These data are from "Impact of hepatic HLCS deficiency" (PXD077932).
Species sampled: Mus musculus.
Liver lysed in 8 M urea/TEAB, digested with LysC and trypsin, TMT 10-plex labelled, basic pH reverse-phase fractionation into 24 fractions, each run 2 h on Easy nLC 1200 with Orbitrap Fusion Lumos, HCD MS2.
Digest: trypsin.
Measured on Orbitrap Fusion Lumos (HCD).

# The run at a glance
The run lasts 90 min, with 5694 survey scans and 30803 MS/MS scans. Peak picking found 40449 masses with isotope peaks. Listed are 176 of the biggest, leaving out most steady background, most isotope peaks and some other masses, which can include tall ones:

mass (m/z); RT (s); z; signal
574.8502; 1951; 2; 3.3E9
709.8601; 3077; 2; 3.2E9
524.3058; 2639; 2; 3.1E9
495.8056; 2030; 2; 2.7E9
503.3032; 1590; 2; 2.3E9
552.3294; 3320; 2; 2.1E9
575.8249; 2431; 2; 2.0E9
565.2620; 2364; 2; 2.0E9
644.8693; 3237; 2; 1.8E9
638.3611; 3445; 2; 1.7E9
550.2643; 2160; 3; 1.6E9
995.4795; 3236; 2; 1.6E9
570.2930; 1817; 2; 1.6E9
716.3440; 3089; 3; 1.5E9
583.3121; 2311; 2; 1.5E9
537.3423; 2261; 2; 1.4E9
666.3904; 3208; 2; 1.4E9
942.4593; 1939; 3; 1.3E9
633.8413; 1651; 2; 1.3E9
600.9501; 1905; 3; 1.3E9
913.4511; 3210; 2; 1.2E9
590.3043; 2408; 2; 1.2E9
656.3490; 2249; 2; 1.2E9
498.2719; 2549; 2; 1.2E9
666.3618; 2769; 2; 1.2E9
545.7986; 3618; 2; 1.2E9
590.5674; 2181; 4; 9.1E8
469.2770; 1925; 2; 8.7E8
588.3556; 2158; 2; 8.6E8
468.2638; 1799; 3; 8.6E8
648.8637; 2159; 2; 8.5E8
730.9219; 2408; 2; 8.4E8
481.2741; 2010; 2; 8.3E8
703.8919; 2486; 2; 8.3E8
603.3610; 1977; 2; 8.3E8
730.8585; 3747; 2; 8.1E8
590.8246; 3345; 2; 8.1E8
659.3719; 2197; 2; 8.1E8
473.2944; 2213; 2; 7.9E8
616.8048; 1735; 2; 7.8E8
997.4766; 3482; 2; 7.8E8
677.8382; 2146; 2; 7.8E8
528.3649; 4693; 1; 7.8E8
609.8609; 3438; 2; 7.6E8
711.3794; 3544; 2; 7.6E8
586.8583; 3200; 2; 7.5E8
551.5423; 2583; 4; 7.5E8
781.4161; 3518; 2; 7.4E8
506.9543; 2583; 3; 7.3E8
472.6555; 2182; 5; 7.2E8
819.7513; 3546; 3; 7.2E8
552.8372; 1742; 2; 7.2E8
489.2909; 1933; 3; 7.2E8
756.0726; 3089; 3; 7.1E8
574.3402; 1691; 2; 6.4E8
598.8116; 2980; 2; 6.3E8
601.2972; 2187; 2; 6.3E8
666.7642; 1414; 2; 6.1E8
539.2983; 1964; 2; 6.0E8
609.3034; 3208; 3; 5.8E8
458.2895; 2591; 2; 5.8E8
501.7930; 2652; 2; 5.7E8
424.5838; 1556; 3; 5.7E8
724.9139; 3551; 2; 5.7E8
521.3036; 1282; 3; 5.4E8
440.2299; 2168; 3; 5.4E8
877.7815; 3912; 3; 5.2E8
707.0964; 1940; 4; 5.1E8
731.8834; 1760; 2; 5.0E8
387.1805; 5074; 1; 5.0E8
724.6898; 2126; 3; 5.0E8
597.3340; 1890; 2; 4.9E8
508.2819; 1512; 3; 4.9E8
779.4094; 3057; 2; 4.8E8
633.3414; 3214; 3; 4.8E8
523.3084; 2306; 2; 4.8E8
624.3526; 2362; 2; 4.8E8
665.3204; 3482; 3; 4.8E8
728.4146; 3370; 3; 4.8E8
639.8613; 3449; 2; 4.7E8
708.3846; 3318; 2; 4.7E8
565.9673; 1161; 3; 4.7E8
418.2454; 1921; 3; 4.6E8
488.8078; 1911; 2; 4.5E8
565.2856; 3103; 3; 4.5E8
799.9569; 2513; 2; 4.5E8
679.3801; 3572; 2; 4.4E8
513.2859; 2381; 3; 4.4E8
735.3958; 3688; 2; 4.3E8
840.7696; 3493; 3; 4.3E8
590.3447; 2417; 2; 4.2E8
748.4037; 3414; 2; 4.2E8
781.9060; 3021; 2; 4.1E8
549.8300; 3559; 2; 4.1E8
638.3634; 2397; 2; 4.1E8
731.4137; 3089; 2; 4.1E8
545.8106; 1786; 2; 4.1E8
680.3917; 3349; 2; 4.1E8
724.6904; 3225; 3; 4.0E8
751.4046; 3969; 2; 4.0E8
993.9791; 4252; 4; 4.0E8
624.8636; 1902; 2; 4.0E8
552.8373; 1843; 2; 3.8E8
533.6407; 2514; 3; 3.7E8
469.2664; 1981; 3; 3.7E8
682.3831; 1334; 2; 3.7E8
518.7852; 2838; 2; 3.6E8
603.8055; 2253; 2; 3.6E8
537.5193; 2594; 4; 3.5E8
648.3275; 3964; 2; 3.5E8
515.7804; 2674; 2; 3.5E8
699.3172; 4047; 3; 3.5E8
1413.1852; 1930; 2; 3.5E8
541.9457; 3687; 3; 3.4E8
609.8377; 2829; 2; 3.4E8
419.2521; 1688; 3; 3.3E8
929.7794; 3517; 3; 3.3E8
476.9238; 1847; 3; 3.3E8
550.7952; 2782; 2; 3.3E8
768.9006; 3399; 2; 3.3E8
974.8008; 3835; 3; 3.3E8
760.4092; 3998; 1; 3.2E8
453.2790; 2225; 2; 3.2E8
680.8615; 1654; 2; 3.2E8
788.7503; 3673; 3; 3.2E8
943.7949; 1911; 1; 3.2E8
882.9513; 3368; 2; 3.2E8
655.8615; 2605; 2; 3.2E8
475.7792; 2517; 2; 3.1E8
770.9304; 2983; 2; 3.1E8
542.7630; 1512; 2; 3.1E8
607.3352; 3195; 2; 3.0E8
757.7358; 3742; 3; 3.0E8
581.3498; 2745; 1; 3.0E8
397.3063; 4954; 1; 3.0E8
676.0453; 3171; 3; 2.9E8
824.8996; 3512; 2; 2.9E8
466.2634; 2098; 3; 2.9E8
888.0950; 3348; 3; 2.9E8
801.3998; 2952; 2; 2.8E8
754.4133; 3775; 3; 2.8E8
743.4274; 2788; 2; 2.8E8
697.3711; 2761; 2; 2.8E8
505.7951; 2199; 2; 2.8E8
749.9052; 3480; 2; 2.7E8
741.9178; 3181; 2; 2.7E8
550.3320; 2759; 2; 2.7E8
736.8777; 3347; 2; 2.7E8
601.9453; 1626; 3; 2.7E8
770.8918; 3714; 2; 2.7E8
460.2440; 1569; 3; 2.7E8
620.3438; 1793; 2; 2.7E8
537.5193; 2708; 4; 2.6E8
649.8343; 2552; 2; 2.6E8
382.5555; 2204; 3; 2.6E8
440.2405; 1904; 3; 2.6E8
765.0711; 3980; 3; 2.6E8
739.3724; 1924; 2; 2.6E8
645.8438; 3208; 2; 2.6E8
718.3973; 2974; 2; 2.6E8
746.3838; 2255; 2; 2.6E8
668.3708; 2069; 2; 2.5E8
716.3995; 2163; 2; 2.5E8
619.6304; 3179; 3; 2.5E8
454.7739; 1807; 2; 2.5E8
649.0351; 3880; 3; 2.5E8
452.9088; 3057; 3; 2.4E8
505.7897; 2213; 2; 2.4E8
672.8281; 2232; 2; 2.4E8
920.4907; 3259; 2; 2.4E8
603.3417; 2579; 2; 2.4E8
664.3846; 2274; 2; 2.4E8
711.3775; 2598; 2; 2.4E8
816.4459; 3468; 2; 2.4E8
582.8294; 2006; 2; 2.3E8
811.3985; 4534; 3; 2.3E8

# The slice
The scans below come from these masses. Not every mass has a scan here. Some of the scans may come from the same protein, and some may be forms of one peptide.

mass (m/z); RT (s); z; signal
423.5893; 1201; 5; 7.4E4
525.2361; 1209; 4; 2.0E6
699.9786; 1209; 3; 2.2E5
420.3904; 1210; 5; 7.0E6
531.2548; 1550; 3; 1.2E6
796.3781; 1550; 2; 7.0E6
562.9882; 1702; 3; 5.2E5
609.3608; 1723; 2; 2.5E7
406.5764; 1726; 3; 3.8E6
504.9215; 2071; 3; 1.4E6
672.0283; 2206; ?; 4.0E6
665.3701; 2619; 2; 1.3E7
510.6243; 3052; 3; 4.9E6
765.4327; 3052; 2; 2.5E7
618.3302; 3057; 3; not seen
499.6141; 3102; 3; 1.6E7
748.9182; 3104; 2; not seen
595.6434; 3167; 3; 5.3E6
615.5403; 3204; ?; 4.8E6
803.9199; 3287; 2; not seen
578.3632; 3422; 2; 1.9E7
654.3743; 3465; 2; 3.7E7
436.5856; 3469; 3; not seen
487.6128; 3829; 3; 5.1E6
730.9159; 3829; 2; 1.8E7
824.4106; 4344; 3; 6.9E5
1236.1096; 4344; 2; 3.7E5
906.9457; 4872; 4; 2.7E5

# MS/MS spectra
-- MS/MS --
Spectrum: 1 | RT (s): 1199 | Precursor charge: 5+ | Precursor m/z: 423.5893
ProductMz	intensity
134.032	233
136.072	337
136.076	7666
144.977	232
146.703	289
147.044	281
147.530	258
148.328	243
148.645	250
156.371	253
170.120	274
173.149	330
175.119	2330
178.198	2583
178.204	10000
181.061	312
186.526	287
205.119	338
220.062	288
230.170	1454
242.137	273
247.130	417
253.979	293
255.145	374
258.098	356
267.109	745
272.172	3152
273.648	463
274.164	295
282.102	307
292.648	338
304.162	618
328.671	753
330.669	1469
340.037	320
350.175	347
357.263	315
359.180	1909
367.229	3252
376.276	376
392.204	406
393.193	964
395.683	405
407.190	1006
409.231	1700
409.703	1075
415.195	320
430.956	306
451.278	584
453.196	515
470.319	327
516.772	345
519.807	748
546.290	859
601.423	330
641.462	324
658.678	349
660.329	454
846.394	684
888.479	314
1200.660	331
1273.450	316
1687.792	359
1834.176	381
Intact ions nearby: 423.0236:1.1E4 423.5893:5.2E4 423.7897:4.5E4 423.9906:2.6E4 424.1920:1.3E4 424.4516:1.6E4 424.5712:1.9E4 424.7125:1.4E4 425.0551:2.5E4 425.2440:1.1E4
Peptide call: (tmt)-H(ox)YNGEAYEDDEHHPR - 35%
Annotated peaks: Imm-Y at 136.076, y1 at 175.119, y3^2 at 205.119, tag ion at 230.170, y2-NH3 at 255.145, int EH at 267.109, y2 at 272.172, b2^2 at 273.648, b3^2 at 330.669, b4-H2O^2 at 350.175, b4^2 at 359.180, y3-NH3 at 392.204, y6^2 at 395.683, y3 at 409.231, y7^2 at 453.196, b2 at 546.290, b3 at 660.329, b5 at 846.394

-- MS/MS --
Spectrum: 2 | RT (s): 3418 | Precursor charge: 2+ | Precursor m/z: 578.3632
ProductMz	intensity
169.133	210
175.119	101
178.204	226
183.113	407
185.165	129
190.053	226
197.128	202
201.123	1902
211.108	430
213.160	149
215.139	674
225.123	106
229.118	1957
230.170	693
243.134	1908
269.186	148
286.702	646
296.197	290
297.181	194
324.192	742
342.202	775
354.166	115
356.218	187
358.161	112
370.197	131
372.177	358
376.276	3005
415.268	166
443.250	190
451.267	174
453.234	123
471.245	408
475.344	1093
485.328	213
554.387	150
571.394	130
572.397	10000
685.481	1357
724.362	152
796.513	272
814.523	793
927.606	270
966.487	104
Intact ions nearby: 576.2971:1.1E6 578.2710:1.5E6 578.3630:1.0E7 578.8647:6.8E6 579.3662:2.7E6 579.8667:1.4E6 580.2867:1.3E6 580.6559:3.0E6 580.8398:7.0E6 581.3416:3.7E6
Peptide call: EVIELPVK(tmt) - 99%
Annotated peaks: int PV-CO at 169.133, int VI-CO at 185.165, int PV at 197.128, a2 at 201.123, b2-H2O at 211.108, int VI at 213.160, int IE-CO at 215.139, int IE-H2O at 225.123, b2 at 229.118, tag ion at 230.170, int IE at 243.134, b3-H2O at 324.192, b3 at 342.202, int IEL at 356.218, y1 at 376.276, a4 at 443.250, b4-H2O at 453.234, b4 at 471.245, y2 at 475.344, y3-H2O at 554.387, y3 at 572.397, y4 at 685.481, y5-H2O at 796.513, y5 at 814.523, y6 at 927.606

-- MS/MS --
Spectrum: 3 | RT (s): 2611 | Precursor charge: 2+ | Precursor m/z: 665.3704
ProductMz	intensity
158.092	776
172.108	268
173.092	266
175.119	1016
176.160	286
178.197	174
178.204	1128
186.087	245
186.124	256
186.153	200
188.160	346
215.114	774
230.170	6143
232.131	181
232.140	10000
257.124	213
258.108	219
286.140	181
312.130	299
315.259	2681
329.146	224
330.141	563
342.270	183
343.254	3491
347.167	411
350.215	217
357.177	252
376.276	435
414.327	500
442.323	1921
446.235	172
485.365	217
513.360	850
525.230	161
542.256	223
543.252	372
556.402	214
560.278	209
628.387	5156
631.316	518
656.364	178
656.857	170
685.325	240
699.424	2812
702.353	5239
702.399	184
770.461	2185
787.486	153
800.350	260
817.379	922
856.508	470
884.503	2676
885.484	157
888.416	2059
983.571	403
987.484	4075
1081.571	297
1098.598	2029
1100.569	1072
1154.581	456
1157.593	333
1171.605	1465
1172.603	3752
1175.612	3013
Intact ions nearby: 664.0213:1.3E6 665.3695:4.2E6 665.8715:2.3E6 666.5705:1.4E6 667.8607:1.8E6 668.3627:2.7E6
Peptide call: (tmt)-IVADAANVDGR - 99%
Annotated peaks: y1-NH3 at 158.092, y1 at 175.119, int AN at 186.087, y2-NH3 at 215.114, tag ion at 230.170, y2 at 232.140, int AAN at 257.124, int ADA at 258.108, int VAD at 286.140, a1 at 315.259, int NVD at 329.146, y3-NH3 at 330.141, b1 at 343.254, y3 at 347.167, int VADA at 357.177, a2 at 414.327, b2 at 442.323, y4 at 446.235, a3 at 485.365, b3 at 513.360, y5-NH3 at 543.252, y5 at 560.278, b4 at 628.387, y6 at 631.316, precursor-H2O^2 at 656.364, precursor-NH3^2 at 656.857, y7-NH3 at 685.325, b5 at 699.424, y7 at 702.353, b6 at 770.461, y8-NH3 at 800.350, y8 at 817.379, a7 at 856.508, b7 at 884.503, y9 at 888.416, b8 at 983.571, y10 at 987.484, b9-NH3 at 1081.571, b9 at 1098.598

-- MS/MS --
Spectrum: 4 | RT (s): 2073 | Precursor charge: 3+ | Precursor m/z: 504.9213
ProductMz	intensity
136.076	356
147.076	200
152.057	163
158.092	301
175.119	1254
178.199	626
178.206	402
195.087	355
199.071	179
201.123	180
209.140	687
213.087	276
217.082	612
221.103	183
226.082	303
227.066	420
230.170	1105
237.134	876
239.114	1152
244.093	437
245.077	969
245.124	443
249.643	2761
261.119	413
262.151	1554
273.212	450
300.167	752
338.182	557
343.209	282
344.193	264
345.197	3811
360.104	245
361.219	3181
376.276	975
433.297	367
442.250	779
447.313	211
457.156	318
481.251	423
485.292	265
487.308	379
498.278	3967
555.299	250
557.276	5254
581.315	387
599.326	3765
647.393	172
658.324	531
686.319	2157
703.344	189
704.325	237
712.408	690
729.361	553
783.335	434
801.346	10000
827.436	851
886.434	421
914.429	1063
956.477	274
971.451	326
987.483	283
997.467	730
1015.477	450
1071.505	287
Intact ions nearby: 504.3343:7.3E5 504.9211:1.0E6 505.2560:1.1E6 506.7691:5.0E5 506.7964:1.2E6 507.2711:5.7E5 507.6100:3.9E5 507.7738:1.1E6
Peptide call: (tmt)-DPDEDLTHVSR - 99%
Annotated peaks: y1-NH3 at 158.092, y1 at 175.119, int HV-CO at 209.140, int PD at 213.087, int DE-CO at 217.082, int TH-H2O at 221.103, int DE-H2O at 227.066, tag ion at 230.170, int HV at 237.134, int TH at 239.114, int DE at 245.077, y2-NH3 at 245.124, y4^2 at 249.643, y2 at 262.151, y5^2 at 300.167, int THV at 338.182, y3-H2O at 343.209, y3-NH3 at 344.193, b1 at 345.197, int DED at 360.104, y3 at 361.219, b2 at 442.250, int PDED at 457.156, y4-NH3 at 481.251, y4 at 498.278, b3 at 557.276, y5-H2O at 581.315, y5 at 599.326, a4 at 658.324, b4 at 686.319, y6 at 712.408, b5-H2O at 783.335, b5 at 801.346, y7 at 827.436, a6 at 886.434, b6 at 914.429, y8 at 956.477, a7 at 987.483, b7-H2O at 997.467, b7 at 1015.477, y9 at 1071.505

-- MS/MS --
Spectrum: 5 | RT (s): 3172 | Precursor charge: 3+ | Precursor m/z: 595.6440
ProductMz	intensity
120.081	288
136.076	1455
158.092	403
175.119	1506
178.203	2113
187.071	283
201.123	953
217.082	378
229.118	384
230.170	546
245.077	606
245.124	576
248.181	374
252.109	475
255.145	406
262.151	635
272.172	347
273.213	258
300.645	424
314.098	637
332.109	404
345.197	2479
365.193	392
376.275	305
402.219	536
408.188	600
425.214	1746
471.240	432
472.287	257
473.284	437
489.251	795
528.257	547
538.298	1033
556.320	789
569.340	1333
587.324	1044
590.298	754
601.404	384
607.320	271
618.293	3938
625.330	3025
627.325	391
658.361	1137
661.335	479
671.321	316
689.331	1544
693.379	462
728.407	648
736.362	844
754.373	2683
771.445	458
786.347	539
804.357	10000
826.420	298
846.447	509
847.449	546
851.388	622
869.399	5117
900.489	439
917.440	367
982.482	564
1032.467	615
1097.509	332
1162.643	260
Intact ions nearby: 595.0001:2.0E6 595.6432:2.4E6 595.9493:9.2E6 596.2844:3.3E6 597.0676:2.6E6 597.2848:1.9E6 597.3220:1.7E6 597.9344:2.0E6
Peptide call: (tmt)-DLEALEQHM(ox)NALR - 90%
Annotated peaks: y1-NH3 at 158.092, y1 at 175.119, tag ion at 230.170, b1 at 345.197, y4 at 473.284, y5-CH4SO at 556.320, b3 at 587.324, b4 at 658.361, y6-CH4SO at 693.379, b5 at 771.445, b6 at 900.489

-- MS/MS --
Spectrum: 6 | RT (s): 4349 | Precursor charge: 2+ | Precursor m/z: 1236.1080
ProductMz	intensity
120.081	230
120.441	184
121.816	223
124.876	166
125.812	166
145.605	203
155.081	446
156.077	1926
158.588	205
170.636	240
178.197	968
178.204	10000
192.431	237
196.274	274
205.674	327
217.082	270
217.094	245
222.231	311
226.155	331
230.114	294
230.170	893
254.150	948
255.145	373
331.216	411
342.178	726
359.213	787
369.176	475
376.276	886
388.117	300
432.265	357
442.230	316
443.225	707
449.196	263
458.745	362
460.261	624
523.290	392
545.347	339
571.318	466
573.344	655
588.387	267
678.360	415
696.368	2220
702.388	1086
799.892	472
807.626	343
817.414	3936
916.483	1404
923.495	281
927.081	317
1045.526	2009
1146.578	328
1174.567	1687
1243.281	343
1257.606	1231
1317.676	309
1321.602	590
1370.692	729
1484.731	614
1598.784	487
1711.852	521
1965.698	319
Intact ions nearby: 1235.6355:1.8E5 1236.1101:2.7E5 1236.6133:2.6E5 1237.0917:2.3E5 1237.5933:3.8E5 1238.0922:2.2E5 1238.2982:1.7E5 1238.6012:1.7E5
Peptide call: (tmt)-ETIEDVEEM(ox)LNNLPGVTSVH - 99%
Annotated peaks: int PG at 155.081, y1 at 156.077, tag ion at 230.170, int PGV at 254.150, y2 at 255.145, a1 at 331.216, y3 at 342.178, b1 at 359.213, a2 at 432.265, int PGVTS at 442.230, y4 at 443.225, b2 at 460.261, a3 at 545.347, b3 at 573.344, y7-H2O at 678.360, y7 at 696.368, b4 at 702.388, b5 at 817.414, b6 at 916.483, y9 at 923.495, b7 at 1045.526, a8 at 1146.578, b8 at 1174.567, b9-CH4SO at 1257.606, b9 at 1321.602, b10-CH4SO at 1370.692, b11-CH4SO at 1484.731, b12-CH4SO at 1598.784, b13-CH4SO at 1711.852

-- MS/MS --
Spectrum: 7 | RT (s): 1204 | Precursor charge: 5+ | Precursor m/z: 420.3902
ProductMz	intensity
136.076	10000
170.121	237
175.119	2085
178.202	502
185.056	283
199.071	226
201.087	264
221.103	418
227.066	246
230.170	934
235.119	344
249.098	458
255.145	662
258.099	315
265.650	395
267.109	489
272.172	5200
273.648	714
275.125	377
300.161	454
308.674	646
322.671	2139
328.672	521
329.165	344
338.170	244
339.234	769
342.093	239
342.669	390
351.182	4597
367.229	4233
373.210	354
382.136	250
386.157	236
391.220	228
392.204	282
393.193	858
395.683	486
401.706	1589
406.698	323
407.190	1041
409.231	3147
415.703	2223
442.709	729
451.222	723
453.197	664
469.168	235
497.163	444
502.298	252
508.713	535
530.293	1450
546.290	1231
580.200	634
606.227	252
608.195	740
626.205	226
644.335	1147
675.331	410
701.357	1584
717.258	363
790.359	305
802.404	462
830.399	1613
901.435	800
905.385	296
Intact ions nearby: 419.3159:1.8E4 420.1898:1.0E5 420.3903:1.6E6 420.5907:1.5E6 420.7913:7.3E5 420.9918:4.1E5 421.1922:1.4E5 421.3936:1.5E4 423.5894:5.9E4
Peptide call: (tmt)-HYNGEAYEDDEHHPR - 99%
Annotated peaks: Imm-Y at 136.076, y1 at 175.119, int EA at 201.087, tag ion at 230.170, int HP at 235.119, int EH-H2O at 249.098, y2-NH3 at 255.145, b2^2 at 265.650, int EH at 267.109, y2 at 272.172, y4^2 at 273.648, int HH at 275.125, b3^2 at 322.671, y5-H2O^2 at 329.165, y5^2 at 338.170, a1 at 339.234, b4-NH3^2 at 342.669, b4^2 at 351.182, b1 at 367.229, int DEH at 382.136, y3-H2O at 391.220, y3-NH3 at 392.204, y6^2 at 395.683, b5-H2O^2 at 406.698, b5-NH3^2 at 407.190, y3 at 409.231, b5^2 at 415.703, b6-NH3^2 at 442.709, b6^2 at 451.222, y7^2 at 453.197, int DDEH at 497.163, a2 at 502.298, y8-H2O^2 at 508.713, b2 at 530.293, y4 at 546.290, b3 at 644.335, y5 at 675.331, b4 at 701.357, y6 at 790.359, a5 at 802.404, b5 at 830.399, b6 at 901.435, y7 at 905.385

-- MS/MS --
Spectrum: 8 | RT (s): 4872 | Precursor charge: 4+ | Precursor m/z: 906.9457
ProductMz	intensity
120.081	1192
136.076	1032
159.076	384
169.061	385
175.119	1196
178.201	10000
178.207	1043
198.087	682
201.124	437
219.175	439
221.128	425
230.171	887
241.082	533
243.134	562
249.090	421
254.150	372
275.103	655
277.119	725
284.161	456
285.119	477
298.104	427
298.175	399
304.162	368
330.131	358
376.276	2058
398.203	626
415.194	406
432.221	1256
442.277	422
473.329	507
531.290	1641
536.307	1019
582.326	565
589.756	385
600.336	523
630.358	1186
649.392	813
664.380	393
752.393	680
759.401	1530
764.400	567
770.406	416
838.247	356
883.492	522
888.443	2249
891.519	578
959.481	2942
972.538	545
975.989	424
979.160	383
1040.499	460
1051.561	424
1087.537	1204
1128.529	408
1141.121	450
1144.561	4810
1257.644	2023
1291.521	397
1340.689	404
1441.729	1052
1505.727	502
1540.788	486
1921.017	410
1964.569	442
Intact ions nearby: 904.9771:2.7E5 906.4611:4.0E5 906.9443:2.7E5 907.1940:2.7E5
Peptide call: ASGASILSTLANLEGEETFEVTM(ox)LGQAEEVVQER - 90%
Annotated peaks: Imm-F at 120.081, b2 at 159.076, y1 at 175.119, b3-H2O at 198.087, int SI at 201.124, int LE at 243.134, int TM(ox) at 249.090, int FE at 277.119, y2 at 304.162, int AEE at 330.131, y3-NH3 at 415.194, y3 at 432.221, y4 at 531.290, b7-H2O at 582.326, b7 at 600.336, y5 at 630.358, y6 at 759.401, b9-H2O at 770.406, b10-H2O at 883.492, y7 at 888.443, y8 at 959.481, b11 at 972.538, y9 at 1087.537, y10 at 1144.561, y11 at 1257.644, y12-CH4SO at 1340.689, y13-CH4SO at 1441.729, y13 at 1505.727

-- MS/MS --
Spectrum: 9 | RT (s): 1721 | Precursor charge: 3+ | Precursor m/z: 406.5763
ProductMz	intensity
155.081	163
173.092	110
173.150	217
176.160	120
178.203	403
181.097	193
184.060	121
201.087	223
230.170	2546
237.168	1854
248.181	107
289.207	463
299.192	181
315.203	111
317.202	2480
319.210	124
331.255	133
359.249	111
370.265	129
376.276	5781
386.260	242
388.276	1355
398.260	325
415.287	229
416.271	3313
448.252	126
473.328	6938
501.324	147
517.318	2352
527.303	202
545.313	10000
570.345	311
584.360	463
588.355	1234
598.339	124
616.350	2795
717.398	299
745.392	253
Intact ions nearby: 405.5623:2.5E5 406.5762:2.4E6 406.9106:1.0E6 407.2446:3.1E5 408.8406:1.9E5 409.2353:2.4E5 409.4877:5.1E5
Peptide call: (tmt)-SVEAEPK(tmt) - 99%
Annotated peaks: int EA-CO at 173.092, int EA at 201.087, tag ion at 230.170, y2^2 at 237.168, a1 at 289.207, b1 at 317.202, y1-NH3 at 359.249, y1 at 376.276, a2 at 388.276, b2-H2O at 398.260, b2 at 416.271, y2 at 473.328, a3 at 517.318, b3-H2O at 527.303, b3 at 545.313, y3-H2O at 584.360, a4 at 588.355, b4-H2O at 598.339, b4 at 616.350, a5 at 717.398, b5 at 745.392

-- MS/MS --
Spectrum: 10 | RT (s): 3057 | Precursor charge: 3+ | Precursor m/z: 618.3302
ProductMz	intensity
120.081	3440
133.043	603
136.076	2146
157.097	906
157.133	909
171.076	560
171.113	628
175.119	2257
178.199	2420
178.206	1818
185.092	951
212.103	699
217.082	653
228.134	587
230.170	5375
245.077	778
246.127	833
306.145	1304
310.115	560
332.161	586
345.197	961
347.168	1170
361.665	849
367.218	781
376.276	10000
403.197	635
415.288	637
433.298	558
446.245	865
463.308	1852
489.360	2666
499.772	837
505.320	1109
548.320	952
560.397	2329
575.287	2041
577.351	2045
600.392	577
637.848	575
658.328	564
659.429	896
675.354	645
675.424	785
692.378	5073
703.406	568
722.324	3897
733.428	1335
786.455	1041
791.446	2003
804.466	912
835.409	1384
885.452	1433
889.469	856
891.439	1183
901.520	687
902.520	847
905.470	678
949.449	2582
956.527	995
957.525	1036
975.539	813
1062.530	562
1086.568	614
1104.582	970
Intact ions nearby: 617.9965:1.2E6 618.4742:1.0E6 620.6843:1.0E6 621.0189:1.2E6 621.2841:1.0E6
Peptide call: (tmt)-SEEM(ox)LNIVN(deam)NSK(tmt) - 90%
Annotated peaks: tag ion at 230.170, y1 at 376.276, b2 at 446.245, y2 at 463.308, b3 at 575.287, y3 at 577.351, b4-CH4SO at 658.328, y4-NH3 at 675.354, y4 at 692.378, b4 at 722.324, y5 at 791.446, b5 at 835.409, b6-CH4SO at 885.452, b6 at 949.449, b7 at 1062.530

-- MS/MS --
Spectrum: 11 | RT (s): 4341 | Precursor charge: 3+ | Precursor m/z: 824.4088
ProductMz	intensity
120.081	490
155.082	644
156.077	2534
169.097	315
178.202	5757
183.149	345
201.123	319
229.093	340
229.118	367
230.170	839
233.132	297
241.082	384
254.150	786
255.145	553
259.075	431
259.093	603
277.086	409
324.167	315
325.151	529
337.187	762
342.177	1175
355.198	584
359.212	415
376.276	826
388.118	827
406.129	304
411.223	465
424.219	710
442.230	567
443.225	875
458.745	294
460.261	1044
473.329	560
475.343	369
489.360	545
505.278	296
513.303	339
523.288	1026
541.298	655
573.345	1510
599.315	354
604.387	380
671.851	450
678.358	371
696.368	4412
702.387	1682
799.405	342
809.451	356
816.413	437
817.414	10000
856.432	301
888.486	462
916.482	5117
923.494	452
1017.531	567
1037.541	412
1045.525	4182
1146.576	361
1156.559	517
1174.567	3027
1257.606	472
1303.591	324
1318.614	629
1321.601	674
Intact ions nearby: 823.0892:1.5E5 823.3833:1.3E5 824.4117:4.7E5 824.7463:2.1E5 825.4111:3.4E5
Same neutral mass as scan 6, at another charge and at about the same time. Shared peaks include scan 6's b8, b9, y1, y2, y3, y4, y7 and y9.
Peptide call: (tmt)-ETIEDVEEM(ox)LNNLPGVTSVH - 99%
Annotated peaks: int PG at 155.082, y1 at 156.077, int VT at 201.123, int NN at 229.093, int VE at 229.118, tag ion at 230.170, int EE-H2O at 241.082, int PGV at 254.150, y2 at 255.145, int EM(ox)-H2O at 259.075, int EE at 259.093, int EM(ox) at 277.086, y3-H2O at 324.167, y3 at 342.177, int PGVT at 355.198, b1 at 359.212, int EEM(ox)-H2O at 388.118, int EEM(ox) at 406.129, int PGVTS at 442.230, y4 at 443.225, b2 at 460.261, int PGVTSV at 541.298, b3 at 573.345, y6 at 599.315, y7-H2O at 678.358, y7 at 696.368, b4 at 702.387, b5-H2O at 799.405, y8 at 809.451, b5 at 817.414, a6 at 888.486, b6 at 916.482, y9 at 923.494, a7 at 1017.531, y10 at 1037.541, b7 at 1045.525, a8 at 1146.576, b8-H2O at 1156.559, b8 at 1174.567, b9-CH4SO at 1257.606, b9-H2O at 1303.591, b9 at 1321.601

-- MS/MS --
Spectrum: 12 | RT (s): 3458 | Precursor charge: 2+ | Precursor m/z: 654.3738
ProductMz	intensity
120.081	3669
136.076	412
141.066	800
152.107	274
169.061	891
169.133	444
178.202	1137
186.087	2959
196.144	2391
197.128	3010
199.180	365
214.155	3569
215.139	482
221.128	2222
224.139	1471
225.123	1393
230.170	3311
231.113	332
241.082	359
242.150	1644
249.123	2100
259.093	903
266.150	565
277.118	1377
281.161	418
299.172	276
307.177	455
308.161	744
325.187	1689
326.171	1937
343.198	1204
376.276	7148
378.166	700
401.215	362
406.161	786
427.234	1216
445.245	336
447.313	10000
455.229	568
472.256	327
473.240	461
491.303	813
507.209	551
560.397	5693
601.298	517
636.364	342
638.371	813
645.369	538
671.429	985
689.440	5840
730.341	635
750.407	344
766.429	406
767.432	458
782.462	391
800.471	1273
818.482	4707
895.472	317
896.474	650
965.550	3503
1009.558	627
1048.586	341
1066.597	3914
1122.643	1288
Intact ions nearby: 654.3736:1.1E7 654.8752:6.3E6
Peptide call: QLTFEEIAK(tmt) - 99%
Annotated peaks: Imm-F at 120.081, int LT-H2O at 197.128, a2 at 214.155, int LT at 215.139, int TF-CO at 221.128, b2-H2O at 224.139, b2-NH3 at 225.123, tag ion at 230.170, int TF-H2O at 231.113, int EE-H2O at 241.082, b2 at 242.150, int TF at 249.123, int EE at 259.093, int FE at 277.118, b3-H2O at 325.187, b3-NH3 at 326.171, b3 at 343.198, y1 at 376.276, int TFE at 378.166, int FEE at 406.161, y2 at 447.313, b4-H2O at 472.256, b4-NH3 at 473.240, int TFEE at 507.209, y3 at 560.397, b5-H2O at 601.298, precursor-H2O^2 at 645.369, y4-H2O at 671.429, y4 at 689.440, b6-H2O at 730.341, y5-H2O at 800.471, y5 at 818.482, y6 at 965.550, y7-H2O at 1048.586, y7 at 1066.597

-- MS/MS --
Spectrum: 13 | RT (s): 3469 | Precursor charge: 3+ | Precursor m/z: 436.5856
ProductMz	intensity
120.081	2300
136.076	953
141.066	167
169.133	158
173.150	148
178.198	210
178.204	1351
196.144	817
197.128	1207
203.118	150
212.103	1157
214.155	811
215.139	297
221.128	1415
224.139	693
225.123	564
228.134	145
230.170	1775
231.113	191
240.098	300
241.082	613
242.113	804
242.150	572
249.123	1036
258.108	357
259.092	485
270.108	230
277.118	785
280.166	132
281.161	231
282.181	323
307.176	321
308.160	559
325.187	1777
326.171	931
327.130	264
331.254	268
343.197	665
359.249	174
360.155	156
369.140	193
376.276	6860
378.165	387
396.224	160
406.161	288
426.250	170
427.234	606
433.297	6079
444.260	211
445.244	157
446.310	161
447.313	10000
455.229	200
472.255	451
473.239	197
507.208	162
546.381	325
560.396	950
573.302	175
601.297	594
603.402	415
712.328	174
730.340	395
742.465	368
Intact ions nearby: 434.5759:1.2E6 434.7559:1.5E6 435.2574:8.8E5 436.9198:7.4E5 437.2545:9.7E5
Same neutral mass as scan 12, in a different charge state and at about the same time. Shared peaks include scan 12's b2, b3, y1, y2 and y3.
Peptide call: QLTFEEIAK(tmt) - 99%
Annotated peaks: Imm-F at 120.081, int LT-H2O at 197.128, a2 at 214.155, int LT at 215.139, int TF-CO at 221.128, b2-H2O at 224.139, b2-NH3 at 225.123, tag ion at 230.170, int TF-H2O at 231.113, int EE-H2O at 241.082, b2 at 242.150, int TF at 249.123, int EE at 259.092, int FE at 277.118, b3-H2O at 325.187, b3-NH3 at 326.171, b3 at 343.197, y1-NH3 at 359.249, int TFE-H2O at 360.155, y1 at 376.276, int TFE at 378.165, int FEE at 406.161, y2 at 447.313, b4-H2O at 472.255, b4-NH3 at 473.239, int TFEE at 507.208, y3 at 560.396, b5-H2O at 601.297, b6-H2O at 730.340

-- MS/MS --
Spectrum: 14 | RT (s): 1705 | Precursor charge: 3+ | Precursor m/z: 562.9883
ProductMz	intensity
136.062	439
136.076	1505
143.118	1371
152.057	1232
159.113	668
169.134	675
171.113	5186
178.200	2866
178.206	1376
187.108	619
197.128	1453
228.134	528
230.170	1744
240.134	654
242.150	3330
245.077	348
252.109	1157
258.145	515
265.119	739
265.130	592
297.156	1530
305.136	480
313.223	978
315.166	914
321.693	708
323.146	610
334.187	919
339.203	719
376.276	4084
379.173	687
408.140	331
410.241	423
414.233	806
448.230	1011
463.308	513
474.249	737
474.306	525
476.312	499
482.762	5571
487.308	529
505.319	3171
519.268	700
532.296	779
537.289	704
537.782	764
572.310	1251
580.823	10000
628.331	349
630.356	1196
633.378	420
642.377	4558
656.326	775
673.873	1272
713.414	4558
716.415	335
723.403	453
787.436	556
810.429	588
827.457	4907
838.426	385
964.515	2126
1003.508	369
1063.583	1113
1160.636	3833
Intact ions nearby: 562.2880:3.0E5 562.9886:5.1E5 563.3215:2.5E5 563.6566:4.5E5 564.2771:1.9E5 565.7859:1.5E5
Peptide call: IGAVSVPVHNAHEK(tmt) - 99%
Annotated peaks: a2 at 143.118, int VS-CO at 159.113, int VP-CO at 169.134, b2 at 171.113, int VS at 187.108, int VP at 197.128, int GAV at 228.134, tag ion at 230.170, int AVS-H2O at 240.134, b3 at 242.150, int HN at 252.109, int AVS at 258.145, int GAVS at 315.166, y3^2 at 321.693, int HNA at 323.146, int PVH at 334.187, y1 at 376.276, b5-H2O at 410.241, y5^2 at 414.233, int PVHN at 448.230, y6-NH3^2 at 474.249, y6^2 at 482.762, y2-H2O at 487.308, y2 at 505.319, int PVHNA at 519.268, y7^2 at 532.296, y8-NH3^2 at 572.310, y8^2 at 580.823, y9^2 at 630.356, y3 at 642.377, int PVHNAH at 656.326, y10^2 at 673.873, y4 at 713.414, y11^2 at 723.403, y13^2 at 787.436, y5-NH3 at 810.429, y5 at 827.457, y6 at 964.515, y7 at 1063.583, y8 at 1160.636

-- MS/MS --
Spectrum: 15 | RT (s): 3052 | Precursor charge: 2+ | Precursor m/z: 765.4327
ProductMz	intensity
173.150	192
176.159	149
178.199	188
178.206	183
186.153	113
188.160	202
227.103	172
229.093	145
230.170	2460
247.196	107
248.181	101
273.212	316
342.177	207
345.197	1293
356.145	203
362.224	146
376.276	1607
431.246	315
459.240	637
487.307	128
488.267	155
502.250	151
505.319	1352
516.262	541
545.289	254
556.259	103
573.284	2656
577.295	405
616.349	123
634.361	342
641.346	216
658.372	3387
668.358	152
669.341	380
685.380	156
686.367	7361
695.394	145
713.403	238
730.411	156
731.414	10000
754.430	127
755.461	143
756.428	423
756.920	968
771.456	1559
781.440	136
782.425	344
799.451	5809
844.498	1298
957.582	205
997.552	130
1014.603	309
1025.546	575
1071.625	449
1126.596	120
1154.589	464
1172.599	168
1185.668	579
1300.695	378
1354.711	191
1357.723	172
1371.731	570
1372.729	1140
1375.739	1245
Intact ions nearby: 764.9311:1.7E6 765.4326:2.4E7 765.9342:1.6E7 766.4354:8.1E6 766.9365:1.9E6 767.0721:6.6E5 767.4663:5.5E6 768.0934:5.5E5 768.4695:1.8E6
Peptide call: (tmt)-DNGGLIPEEK(tmt) - 99%
Annotated peaks: int PE at 227.103, int NGG at 229.093, tag ion at 230.170, int NGGL at 342.177, b1 at 345.197, int PEE at 356.145, y1 at 376.276, a2 at 431.246, b2 at 459.240, y2-H2O at 487.307, a3 at 488.267, y2 at 505.319, b3 at 516.262, a4 at 545.289, b4-NH3 at 556.259, b4 at 573.284, y3-H2O at 616.349, y3 at 634.361, a5 at 658.372, b5-H2O at 668.358, b5-NH3 at 669.341, b5 at 686.367, y4-H2O at 713.403, y4 at 731.414, precursor-H2O^2 at 756.428, precursor-NH3^2 at 756.920, a6 at 771.456, b6-H2O at 781.440, b6-NH3 at 782.425, b6 at 799.451, y5 at 844.498, y6 at 957.582, a8 at 997.552, y7 at 1014.603, b8 at 1025.546, y8 at 1071.625, a9 at 1126.596, b9 at 1154.589, y9 at 1185.668

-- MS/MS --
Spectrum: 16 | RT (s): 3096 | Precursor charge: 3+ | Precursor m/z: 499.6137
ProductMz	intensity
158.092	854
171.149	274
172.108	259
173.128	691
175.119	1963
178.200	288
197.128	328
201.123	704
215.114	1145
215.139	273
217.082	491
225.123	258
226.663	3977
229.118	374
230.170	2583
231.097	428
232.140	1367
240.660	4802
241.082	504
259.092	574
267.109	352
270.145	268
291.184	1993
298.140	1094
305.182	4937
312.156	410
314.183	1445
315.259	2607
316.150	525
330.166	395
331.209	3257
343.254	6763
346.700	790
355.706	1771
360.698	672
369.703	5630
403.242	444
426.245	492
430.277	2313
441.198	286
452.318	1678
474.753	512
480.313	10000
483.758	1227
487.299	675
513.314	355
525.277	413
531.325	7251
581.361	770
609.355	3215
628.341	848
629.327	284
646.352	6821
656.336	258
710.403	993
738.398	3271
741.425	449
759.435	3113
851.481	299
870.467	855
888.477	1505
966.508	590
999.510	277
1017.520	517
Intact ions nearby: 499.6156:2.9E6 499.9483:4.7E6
Peptide call: (tmt)-IHEELDTVVGR - 99%
Annotated peaks: y1-NH3 at 158.092, int TV-CO at 173.128, y1 at 175.119, int TV at 201.123, y2-NH3 at 215.114, int DT at 217.082, int LD at 229.118, tag ion at 230.170, int EE-CO at 231.097, y2 at 232.140, b2^2 at 240.660, int EE-H2O at 241.082, int EE at 259.092, int HE at 267.109, int DTV-H2O at 298.140, b3^2 at 305.182, int LDT-H2O at 312.156, y3-NH3 at 314.183, a1 at 315.259, int DTV at 316.150, int LDT at 330.166, y3 at 331.209, b1 at 343.254, b4-H2O^2 at 360.698, b4^2 at 369.703, b5^2 at 426.245, y4 at 430.277, a2 at 452.318, b6-H2O^2 at 474.753, b2 at 480.313, b6^2 at 483.758, y5-H2O at 513.314, b7-H2O^2 at 525.277, y5 at 531.325, a3 at 581.361, b3 at 609.355, y6-H2O at 628.341, y6-NH3 at 629.327, y6 at 646.352, a4 at 710.403, b4 at 738.398, y7-H2O at 741.425, y7 at 759.435, b5 at 851.481, y8-H2O at 870.467, y8 at 888.477, b6 at 966.508, y9-H2O at 999.510, y9 at 1017.520

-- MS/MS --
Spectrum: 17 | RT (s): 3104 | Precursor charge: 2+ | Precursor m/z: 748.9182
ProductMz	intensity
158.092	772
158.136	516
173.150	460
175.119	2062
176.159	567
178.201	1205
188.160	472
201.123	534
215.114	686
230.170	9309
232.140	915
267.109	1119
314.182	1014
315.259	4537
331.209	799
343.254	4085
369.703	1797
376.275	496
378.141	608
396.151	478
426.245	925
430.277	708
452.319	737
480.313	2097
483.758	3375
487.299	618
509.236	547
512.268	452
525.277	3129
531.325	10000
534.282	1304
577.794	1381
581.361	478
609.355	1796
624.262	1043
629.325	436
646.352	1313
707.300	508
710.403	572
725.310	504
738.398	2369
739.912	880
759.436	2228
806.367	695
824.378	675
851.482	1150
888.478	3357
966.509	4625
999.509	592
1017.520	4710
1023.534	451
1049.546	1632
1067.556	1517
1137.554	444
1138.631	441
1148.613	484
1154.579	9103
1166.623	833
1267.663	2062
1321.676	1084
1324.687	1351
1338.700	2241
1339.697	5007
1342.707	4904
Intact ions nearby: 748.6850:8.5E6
The same neutral mass as scan 16, at another charge and at about the same time. Recurring here: that scan's y2, y3, y4, y5, y6, y7, y8 and y9.
Peptide call: (tmt)-IHEELDTVVGR - 99%
Annotated peaks: y1-NH3 at 158.092, y1 at 175.119, int TV at 201.123, y2-NH3 at 215.114, tag ion at 230.170, y2 at 232.140, int HE at 267.109, y3-NH3 at 314.182, a1 at 315.259, y3 at 331.209, b1 at 343.254, int HEE-H2O at 378.141, int HEE at 396.151, b5^2 at 426.245, y4 at 430.277, a2 at 452.319, b2 at 480.313, b6^2 at 483.758, int HEEL at 509.236, b7-H2O^2 at 525.277, y5 at 531.325, b7^2 at 534.282, y10^2 at 577.794, a3 at 581.361, b3 at 609.355, y6-NH3 at 629.325, y6 at 646.352, a4 at 710.403, b4 at 738.398, precursor-H2O^2 at 739.912, y7 at 759.436, b5 at 851.482, y8 at 888.478, b6 at 966.509, y9-H2O at 999.509, y9 at 1017.520, b7-H2O at 1049.546, b7 at 1067.556, y10-NH3 at 1137.554, a8 at 1138.631, b8-H2O at 1148.613, y10 at 1154.579, b8 at 1166.623

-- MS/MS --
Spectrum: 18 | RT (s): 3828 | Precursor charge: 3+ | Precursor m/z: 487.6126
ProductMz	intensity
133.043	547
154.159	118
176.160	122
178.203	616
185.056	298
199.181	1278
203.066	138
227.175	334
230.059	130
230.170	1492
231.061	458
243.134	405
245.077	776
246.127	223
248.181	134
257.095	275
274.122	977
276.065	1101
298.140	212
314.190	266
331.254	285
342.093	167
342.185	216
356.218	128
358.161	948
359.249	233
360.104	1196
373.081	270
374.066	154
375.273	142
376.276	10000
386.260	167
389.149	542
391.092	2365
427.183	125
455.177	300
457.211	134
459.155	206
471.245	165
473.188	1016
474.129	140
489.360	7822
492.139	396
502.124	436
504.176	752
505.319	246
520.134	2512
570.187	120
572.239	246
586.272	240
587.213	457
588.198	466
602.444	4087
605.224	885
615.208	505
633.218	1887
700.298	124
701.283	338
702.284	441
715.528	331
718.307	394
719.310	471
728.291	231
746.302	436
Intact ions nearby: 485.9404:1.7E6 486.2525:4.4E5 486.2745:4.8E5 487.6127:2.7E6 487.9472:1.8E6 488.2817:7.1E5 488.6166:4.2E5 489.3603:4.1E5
Peptide call: IC(cam)DDELILIK(tmt) - 99%
Annotated peaks: Imm-C(cam) at 133.043, int LI-CO at 199.181, int DD-CO at 203.066, int LI at 227.175, tag ion at 230.170, int DD at 231.061, int EL at 243.134, int DE at 245.077, a2 at 246.127, b2 at 274.122, int C(cam)D at 276.065, int DDE-H2O at 342.093, int ELI at 356.218, int DEL at 358.161, y1-NH3 at 359.249, int DDE at 360.104, y1 at 376.276, b3 at 389.149, int C(cam)DD at 391.092, int DELI at 471.245, int DDEL at 473.188, y2 at 489.360, b4 at 504.176, int C(cam)DDE at 520.134, y3 at 602.444, a5 at 605.224, b5-H2O at 615.208, b5 at 633.218, y4 at 715.528, a6 at 718.307, b6-H2O at 728.291, b6 at 746.302

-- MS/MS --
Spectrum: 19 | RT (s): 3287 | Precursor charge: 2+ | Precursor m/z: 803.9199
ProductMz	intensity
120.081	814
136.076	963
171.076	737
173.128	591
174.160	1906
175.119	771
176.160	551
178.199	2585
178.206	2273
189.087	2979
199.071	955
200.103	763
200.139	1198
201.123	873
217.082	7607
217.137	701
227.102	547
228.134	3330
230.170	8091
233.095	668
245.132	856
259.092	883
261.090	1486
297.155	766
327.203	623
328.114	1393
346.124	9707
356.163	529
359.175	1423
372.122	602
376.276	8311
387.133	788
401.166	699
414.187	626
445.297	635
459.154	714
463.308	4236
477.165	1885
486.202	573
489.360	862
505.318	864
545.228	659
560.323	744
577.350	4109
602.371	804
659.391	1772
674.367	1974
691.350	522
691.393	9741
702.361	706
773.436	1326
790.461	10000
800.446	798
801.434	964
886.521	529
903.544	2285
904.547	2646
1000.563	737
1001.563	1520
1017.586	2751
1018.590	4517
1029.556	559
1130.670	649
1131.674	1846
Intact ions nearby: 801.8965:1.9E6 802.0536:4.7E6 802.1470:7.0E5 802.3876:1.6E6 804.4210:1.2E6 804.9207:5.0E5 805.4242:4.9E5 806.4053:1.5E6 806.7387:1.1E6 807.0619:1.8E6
Compared with scan 10, the neutral mass is about 246.14 Da lighter. Shared peaks include that scan's y1, y2 and y3.
Peptide call: SEEMLNIVNNSK(tmt) - 99%
Annotated peaks: a2 at 189.087, b2-H2O at 199.071, int LN-CO at 200.139, b2 at 217.082, int ML-CO at 217.137, int LN at 228.134, tag ion at 230.170, int EM-CO at 233.095, int ML at 245.132, int EE at 259.092, int EM at 261.090, int NIV at 327.203, b3-H2O at 328.114, b3 at 346.124, int MLN at 359.175, y1 at 376.276, y2-H2O at 445.297, b4-H2O at 459.154, y2 at 463.308, b4 at 477.165, y3-NH3 at 560.323, y3 at 577.350, y4-NH3 at 674.367, y4 at 691.393, y5-NH3 at 773.436, y5 at 790.461, y6-NH3 at 886.521, y6 at 903.544, y7-NH3 at 1000.563, y7 at 1017.586, y8 at 1130.670

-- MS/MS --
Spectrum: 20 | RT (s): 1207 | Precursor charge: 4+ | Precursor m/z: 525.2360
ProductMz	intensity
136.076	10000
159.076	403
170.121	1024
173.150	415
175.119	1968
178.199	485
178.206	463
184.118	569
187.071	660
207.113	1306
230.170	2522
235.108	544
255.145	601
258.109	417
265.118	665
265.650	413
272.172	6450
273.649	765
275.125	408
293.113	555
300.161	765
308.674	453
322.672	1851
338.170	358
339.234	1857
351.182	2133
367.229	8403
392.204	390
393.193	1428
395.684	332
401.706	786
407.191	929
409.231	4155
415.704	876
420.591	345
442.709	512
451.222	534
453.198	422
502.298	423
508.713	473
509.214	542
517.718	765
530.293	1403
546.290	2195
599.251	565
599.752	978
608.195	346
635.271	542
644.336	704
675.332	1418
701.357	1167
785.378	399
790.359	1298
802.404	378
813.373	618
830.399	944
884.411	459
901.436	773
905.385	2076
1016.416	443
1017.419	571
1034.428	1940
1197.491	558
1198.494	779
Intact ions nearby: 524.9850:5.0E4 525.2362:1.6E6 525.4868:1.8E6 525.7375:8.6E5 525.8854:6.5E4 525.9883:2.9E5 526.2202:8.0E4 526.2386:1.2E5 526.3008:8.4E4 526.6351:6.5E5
The same neutral mass as scan 7, at another charge and at about the same time. Recurring here: scan 7's y4, y4^2, y5, y5^2, y6, y6^2, y7 and y7^2.
Peptide call: (tmt)-HYNGEAYEDDEHHPR - 99%
Annotated peaks: Imm-Y at 136.076, int GE-CO at 159.076, y1 at 175.119, b1^2 at 184.118, int GE at 187.071, int AY-CO at 207.113, tag ion at 230.170, int AY at 235.108, y2-NH3 at 255.145, int GEA at 258.109, int YE-CO at 265.118, b2^2 at 265.650, y2 at 272.172, y4^2 at 273.649, int HH at 275.125, int YE at 293.113, b3^2 at 322.672, y5^2 at 338.170, a1 at 339.234, b4^2 at 351.182, b1 at 367.229, y3-NH3 at 392.204, y6^2 at 395.684, b5-NH3^2 at 407.191, y3 at 409.231, b5^2 at 415.704, b6-NH3^2 at 442.709, b6^2 at 451.222, y7^2 at 453.198, a2 at 502.298, y8-H2O^2 at 508.713, y8-H2O^2 M+1 at 509.214, y8^2 at 517.718, b2 at 530.293, y4 at 546.290, y9^2 at 599.251, b3 at 644.336, y5 at 675.332, b4 at 701.357, y6 at 790.359, a5 at 802.404, b5-NH3 at 813.373, b5 at 830.399, b6-NH3 at 884.411, b6 at 901.436, y7 at 905.385, y8-H2O at 1016.416, y8 at 1034.428, y9 at 1197.491, y9 M+1 at 1198.494

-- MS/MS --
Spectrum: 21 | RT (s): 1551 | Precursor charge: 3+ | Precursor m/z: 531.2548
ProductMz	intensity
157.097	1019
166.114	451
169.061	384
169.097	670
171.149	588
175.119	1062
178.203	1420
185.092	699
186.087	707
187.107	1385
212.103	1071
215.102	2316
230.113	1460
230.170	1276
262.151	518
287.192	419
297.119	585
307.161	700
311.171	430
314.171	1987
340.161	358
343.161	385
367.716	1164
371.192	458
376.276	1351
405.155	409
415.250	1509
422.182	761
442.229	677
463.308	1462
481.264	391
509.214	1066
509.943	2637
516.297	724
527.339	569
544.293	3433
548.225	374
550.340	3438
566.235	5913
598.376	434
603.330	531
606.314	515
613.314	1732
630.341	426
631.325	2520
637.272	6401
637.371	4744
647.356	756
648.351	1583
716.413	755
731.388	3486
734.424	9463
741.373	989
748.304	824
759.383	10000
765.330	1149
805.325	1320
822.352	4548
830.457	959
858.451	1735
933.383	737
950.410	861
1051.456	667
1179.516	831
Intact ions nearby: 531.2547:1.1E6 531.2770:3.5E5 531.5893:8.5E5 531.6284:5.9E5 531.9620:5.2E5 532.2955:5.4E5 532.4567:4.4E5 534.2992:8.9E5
Peptide call: VDVVGATQGQAGSC(cam)SR - 99%
Annotated peaks: y1 at 175.119, a2 at 187.107, int GAT-H2O at 212.103, b2 at 215.102, int GAT at 230.113, y2 at 262.151, b3 at 314.171, int DVVG at 371.192, y3-NH3 at 405.155, y3 at 422.182, y4 at 509.214, y5-H2O at 548.225, y5 at 566.235, y6 at 637.272, y7-NH3 at 748.304, y7 at 765.330, y8-NH3 at 805.325, y8 at 822.352, y9-NH3 at 933.383, y9 at 950.410, y10 at 1051.456, y12 at 1179.516

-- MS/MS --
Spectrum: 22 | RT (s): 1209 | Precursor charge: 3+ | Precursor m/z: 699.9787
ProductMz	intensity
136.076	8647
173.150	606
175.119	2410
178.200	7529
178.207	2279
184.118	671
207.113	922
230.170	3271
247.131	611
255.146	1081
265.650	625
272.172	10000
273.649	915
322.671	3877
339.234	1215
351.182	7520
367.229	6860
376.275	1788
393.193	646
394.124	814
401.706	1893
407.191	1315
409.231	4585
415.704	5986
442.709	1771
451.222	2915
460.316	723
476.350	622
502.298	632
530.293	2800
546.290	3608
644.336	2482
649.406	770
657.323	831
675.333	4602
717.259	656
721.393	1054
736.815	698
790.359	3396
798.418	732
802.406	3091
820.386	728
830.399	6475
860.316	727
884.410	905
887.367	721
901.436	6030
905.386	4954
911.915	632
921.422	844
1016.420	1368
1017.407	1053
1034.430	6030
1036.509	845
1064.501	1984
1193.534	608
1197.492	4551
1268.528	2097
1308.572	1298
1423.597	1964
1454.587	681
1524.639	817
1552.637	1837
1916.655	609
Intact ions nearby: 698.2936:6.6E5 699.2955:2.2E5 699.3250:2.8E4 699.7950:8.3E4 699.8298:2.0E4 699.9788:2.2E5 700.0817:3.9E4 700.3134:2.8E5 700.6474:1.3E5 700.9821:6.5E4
Same neutral mass as scan 7, at another charge and at about the same time. The peaks in common include that scan's y1, y2, y3, y4, y4^2, y5, y6 and y7.
Peptide call: (tmt)-HYNGEAYEDDEHHPR - 99%
Annotated peaks: Imm-Y at 136.076, y1 at 175.119, b1^2 at 184.118, tag ion at 230.170, y2-NH3 at 255.146, b2^2 at 265.650, y2 at 272.172, y4^2 at 273.649, b3^2 at 322.671, a1 at 339.234, b4^2 at 351.182, b1 at 367.229, b5-NH3^2 at 407.191, y3 at 409.231, b5^2 at 415.704, b6-NH3^2 at 442.709, b6^2 at 451.222, a2 at 502.298, b2 at 530.293, y4 at 546.290, b3 at 644.336, y5-H2O at 657.323, y5 at 675.333, y6 at 790.359, a5 at 802.406, b5 at 830.399, b6-NH3 at 884.410, y7-H2O at 887.367, b6 at 901.436, y7 at 905.386, y8-H2O at 1016.420, y8-NH3 at 1017.407, y8 at 1034.430, a7 at 1036.509, b7 at 1064.501, b8 at 1193.534, y9 at 1197.492, y10 at 1268.528, b9 at 1308.572, b10 at 1423.597, y12 at 1454.587, a11 at 1524.639, b11 at 1552.637

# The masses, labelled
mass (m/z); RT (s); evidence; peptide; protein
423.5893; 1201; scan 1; (tmt)-H(ox)YNGEAYEDDEHHPR (only a guess); Dnaja1, if the peptide is right
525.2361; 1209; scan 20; (tmt)-HYNGEAYEDDEHHPR; Dnaja1
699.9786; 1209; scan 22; (tmt)-HYNGEAYEDDEHHPR; Dnaja1
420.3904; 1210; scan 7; (tmt)-HYNGEAYEDDEHHPR; Dnaja1
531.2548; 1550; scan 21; VDVVGATQGQAGSC(cam)SR; Eif4b
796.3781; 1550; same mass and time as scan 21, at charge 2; VDVVGATQGQAGSC(cam)SR; Eif4b
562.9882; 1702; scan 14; IGAVSVPVHNAHEK(tmt); Vwa8
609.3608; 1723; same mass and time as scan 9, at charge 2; (tmt)-SVEAEPK(tmt); Osbpl1a
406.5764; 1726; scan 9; (tmt)-SVEAEPK(tmt); Osbpl1a
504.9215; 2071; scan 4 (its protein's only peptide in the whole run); (tmt)-DPDEDLTHVSR; TCAIM (rests on one peptide)
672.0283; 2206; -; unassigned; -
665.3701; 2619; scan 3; (tmt)-IVADAANVDGR; Vwa8
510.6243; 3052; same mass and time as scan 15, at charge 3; (tmt)-DNGGLIPEEK(tmt); Cyp1a2
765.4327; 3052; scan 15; (tmt)-DNGGLIPEEK(tmt); Cyp1a2
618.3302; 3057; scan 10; (tmt)-SEEM(ox)LNIVN(deam)NSK(tmt); Cyp1a2
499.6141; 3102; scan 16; (tmt)-IHEELDTVVGR; Cyp1a2
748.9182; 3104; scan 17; (tmt)-IHEELDTVVGR; Cyp1a2
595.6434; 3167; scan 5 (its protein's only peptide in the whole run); (tmt)-DLEALEQHM(ox)NALR; Apol9b (rests on one peptide)
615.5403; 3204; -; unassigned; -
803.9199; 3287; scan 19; SEEMLNIVNNSK(tmt); Cyp1a2
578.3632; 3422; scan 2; EVIELPVK(tmt); Psmc5
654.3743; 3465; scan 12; QLTFEEIAK(tmt); Psmd13
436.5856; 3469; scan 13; QLTFEEIAK(tmt); Psmd13
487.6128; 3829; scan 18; IC(cam)DDELILIK(tmt); Tcp1
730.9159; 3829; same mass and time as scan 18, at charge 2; IC(cam)DDELILIK(tmt); Tcp1
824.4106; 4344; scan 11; (tmt)-ETIEDVEEM(ox)LNNLPGVTSVH; Psmd13
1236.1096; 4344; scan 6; (tmt)-ETIEDVEEM(ox)LNNLPGVTSVH; Psmd13
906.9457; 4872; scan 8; ASGASILSTLANLEGEETFEVTM(ox)LGQAEEVVQER; Tcp1

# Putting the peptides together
- Scans 3 and 14: 2 peptides of von Willebrand factor A domain-containing protein 8 (Vwa8, Q8CC88). These scans cover residues 732-745 and 876-886 of its 1905 residues.
- Scans 6, 11, 12 and 13: 2 peptides of 26S proteasome non-ATPase regulatory subunit 13 (Psmd13, Q9WVJ2). These scans cover residues 133-152 and 290-298 of its 376 residues.
- Scans 8 and 18: 2 peptides of T-complex protein 1 subunit alpha (Tcp1, P11983). These scans cover residues 322-365 of its 556 residues.
- Scans 10, 15, 16, 17 and 19: 3 peptides of Cytochrome P450 1A2 (Cyp1a2, P00186). These scans cover residues 212-223, 295-304 and 341-351 of its 513 residues.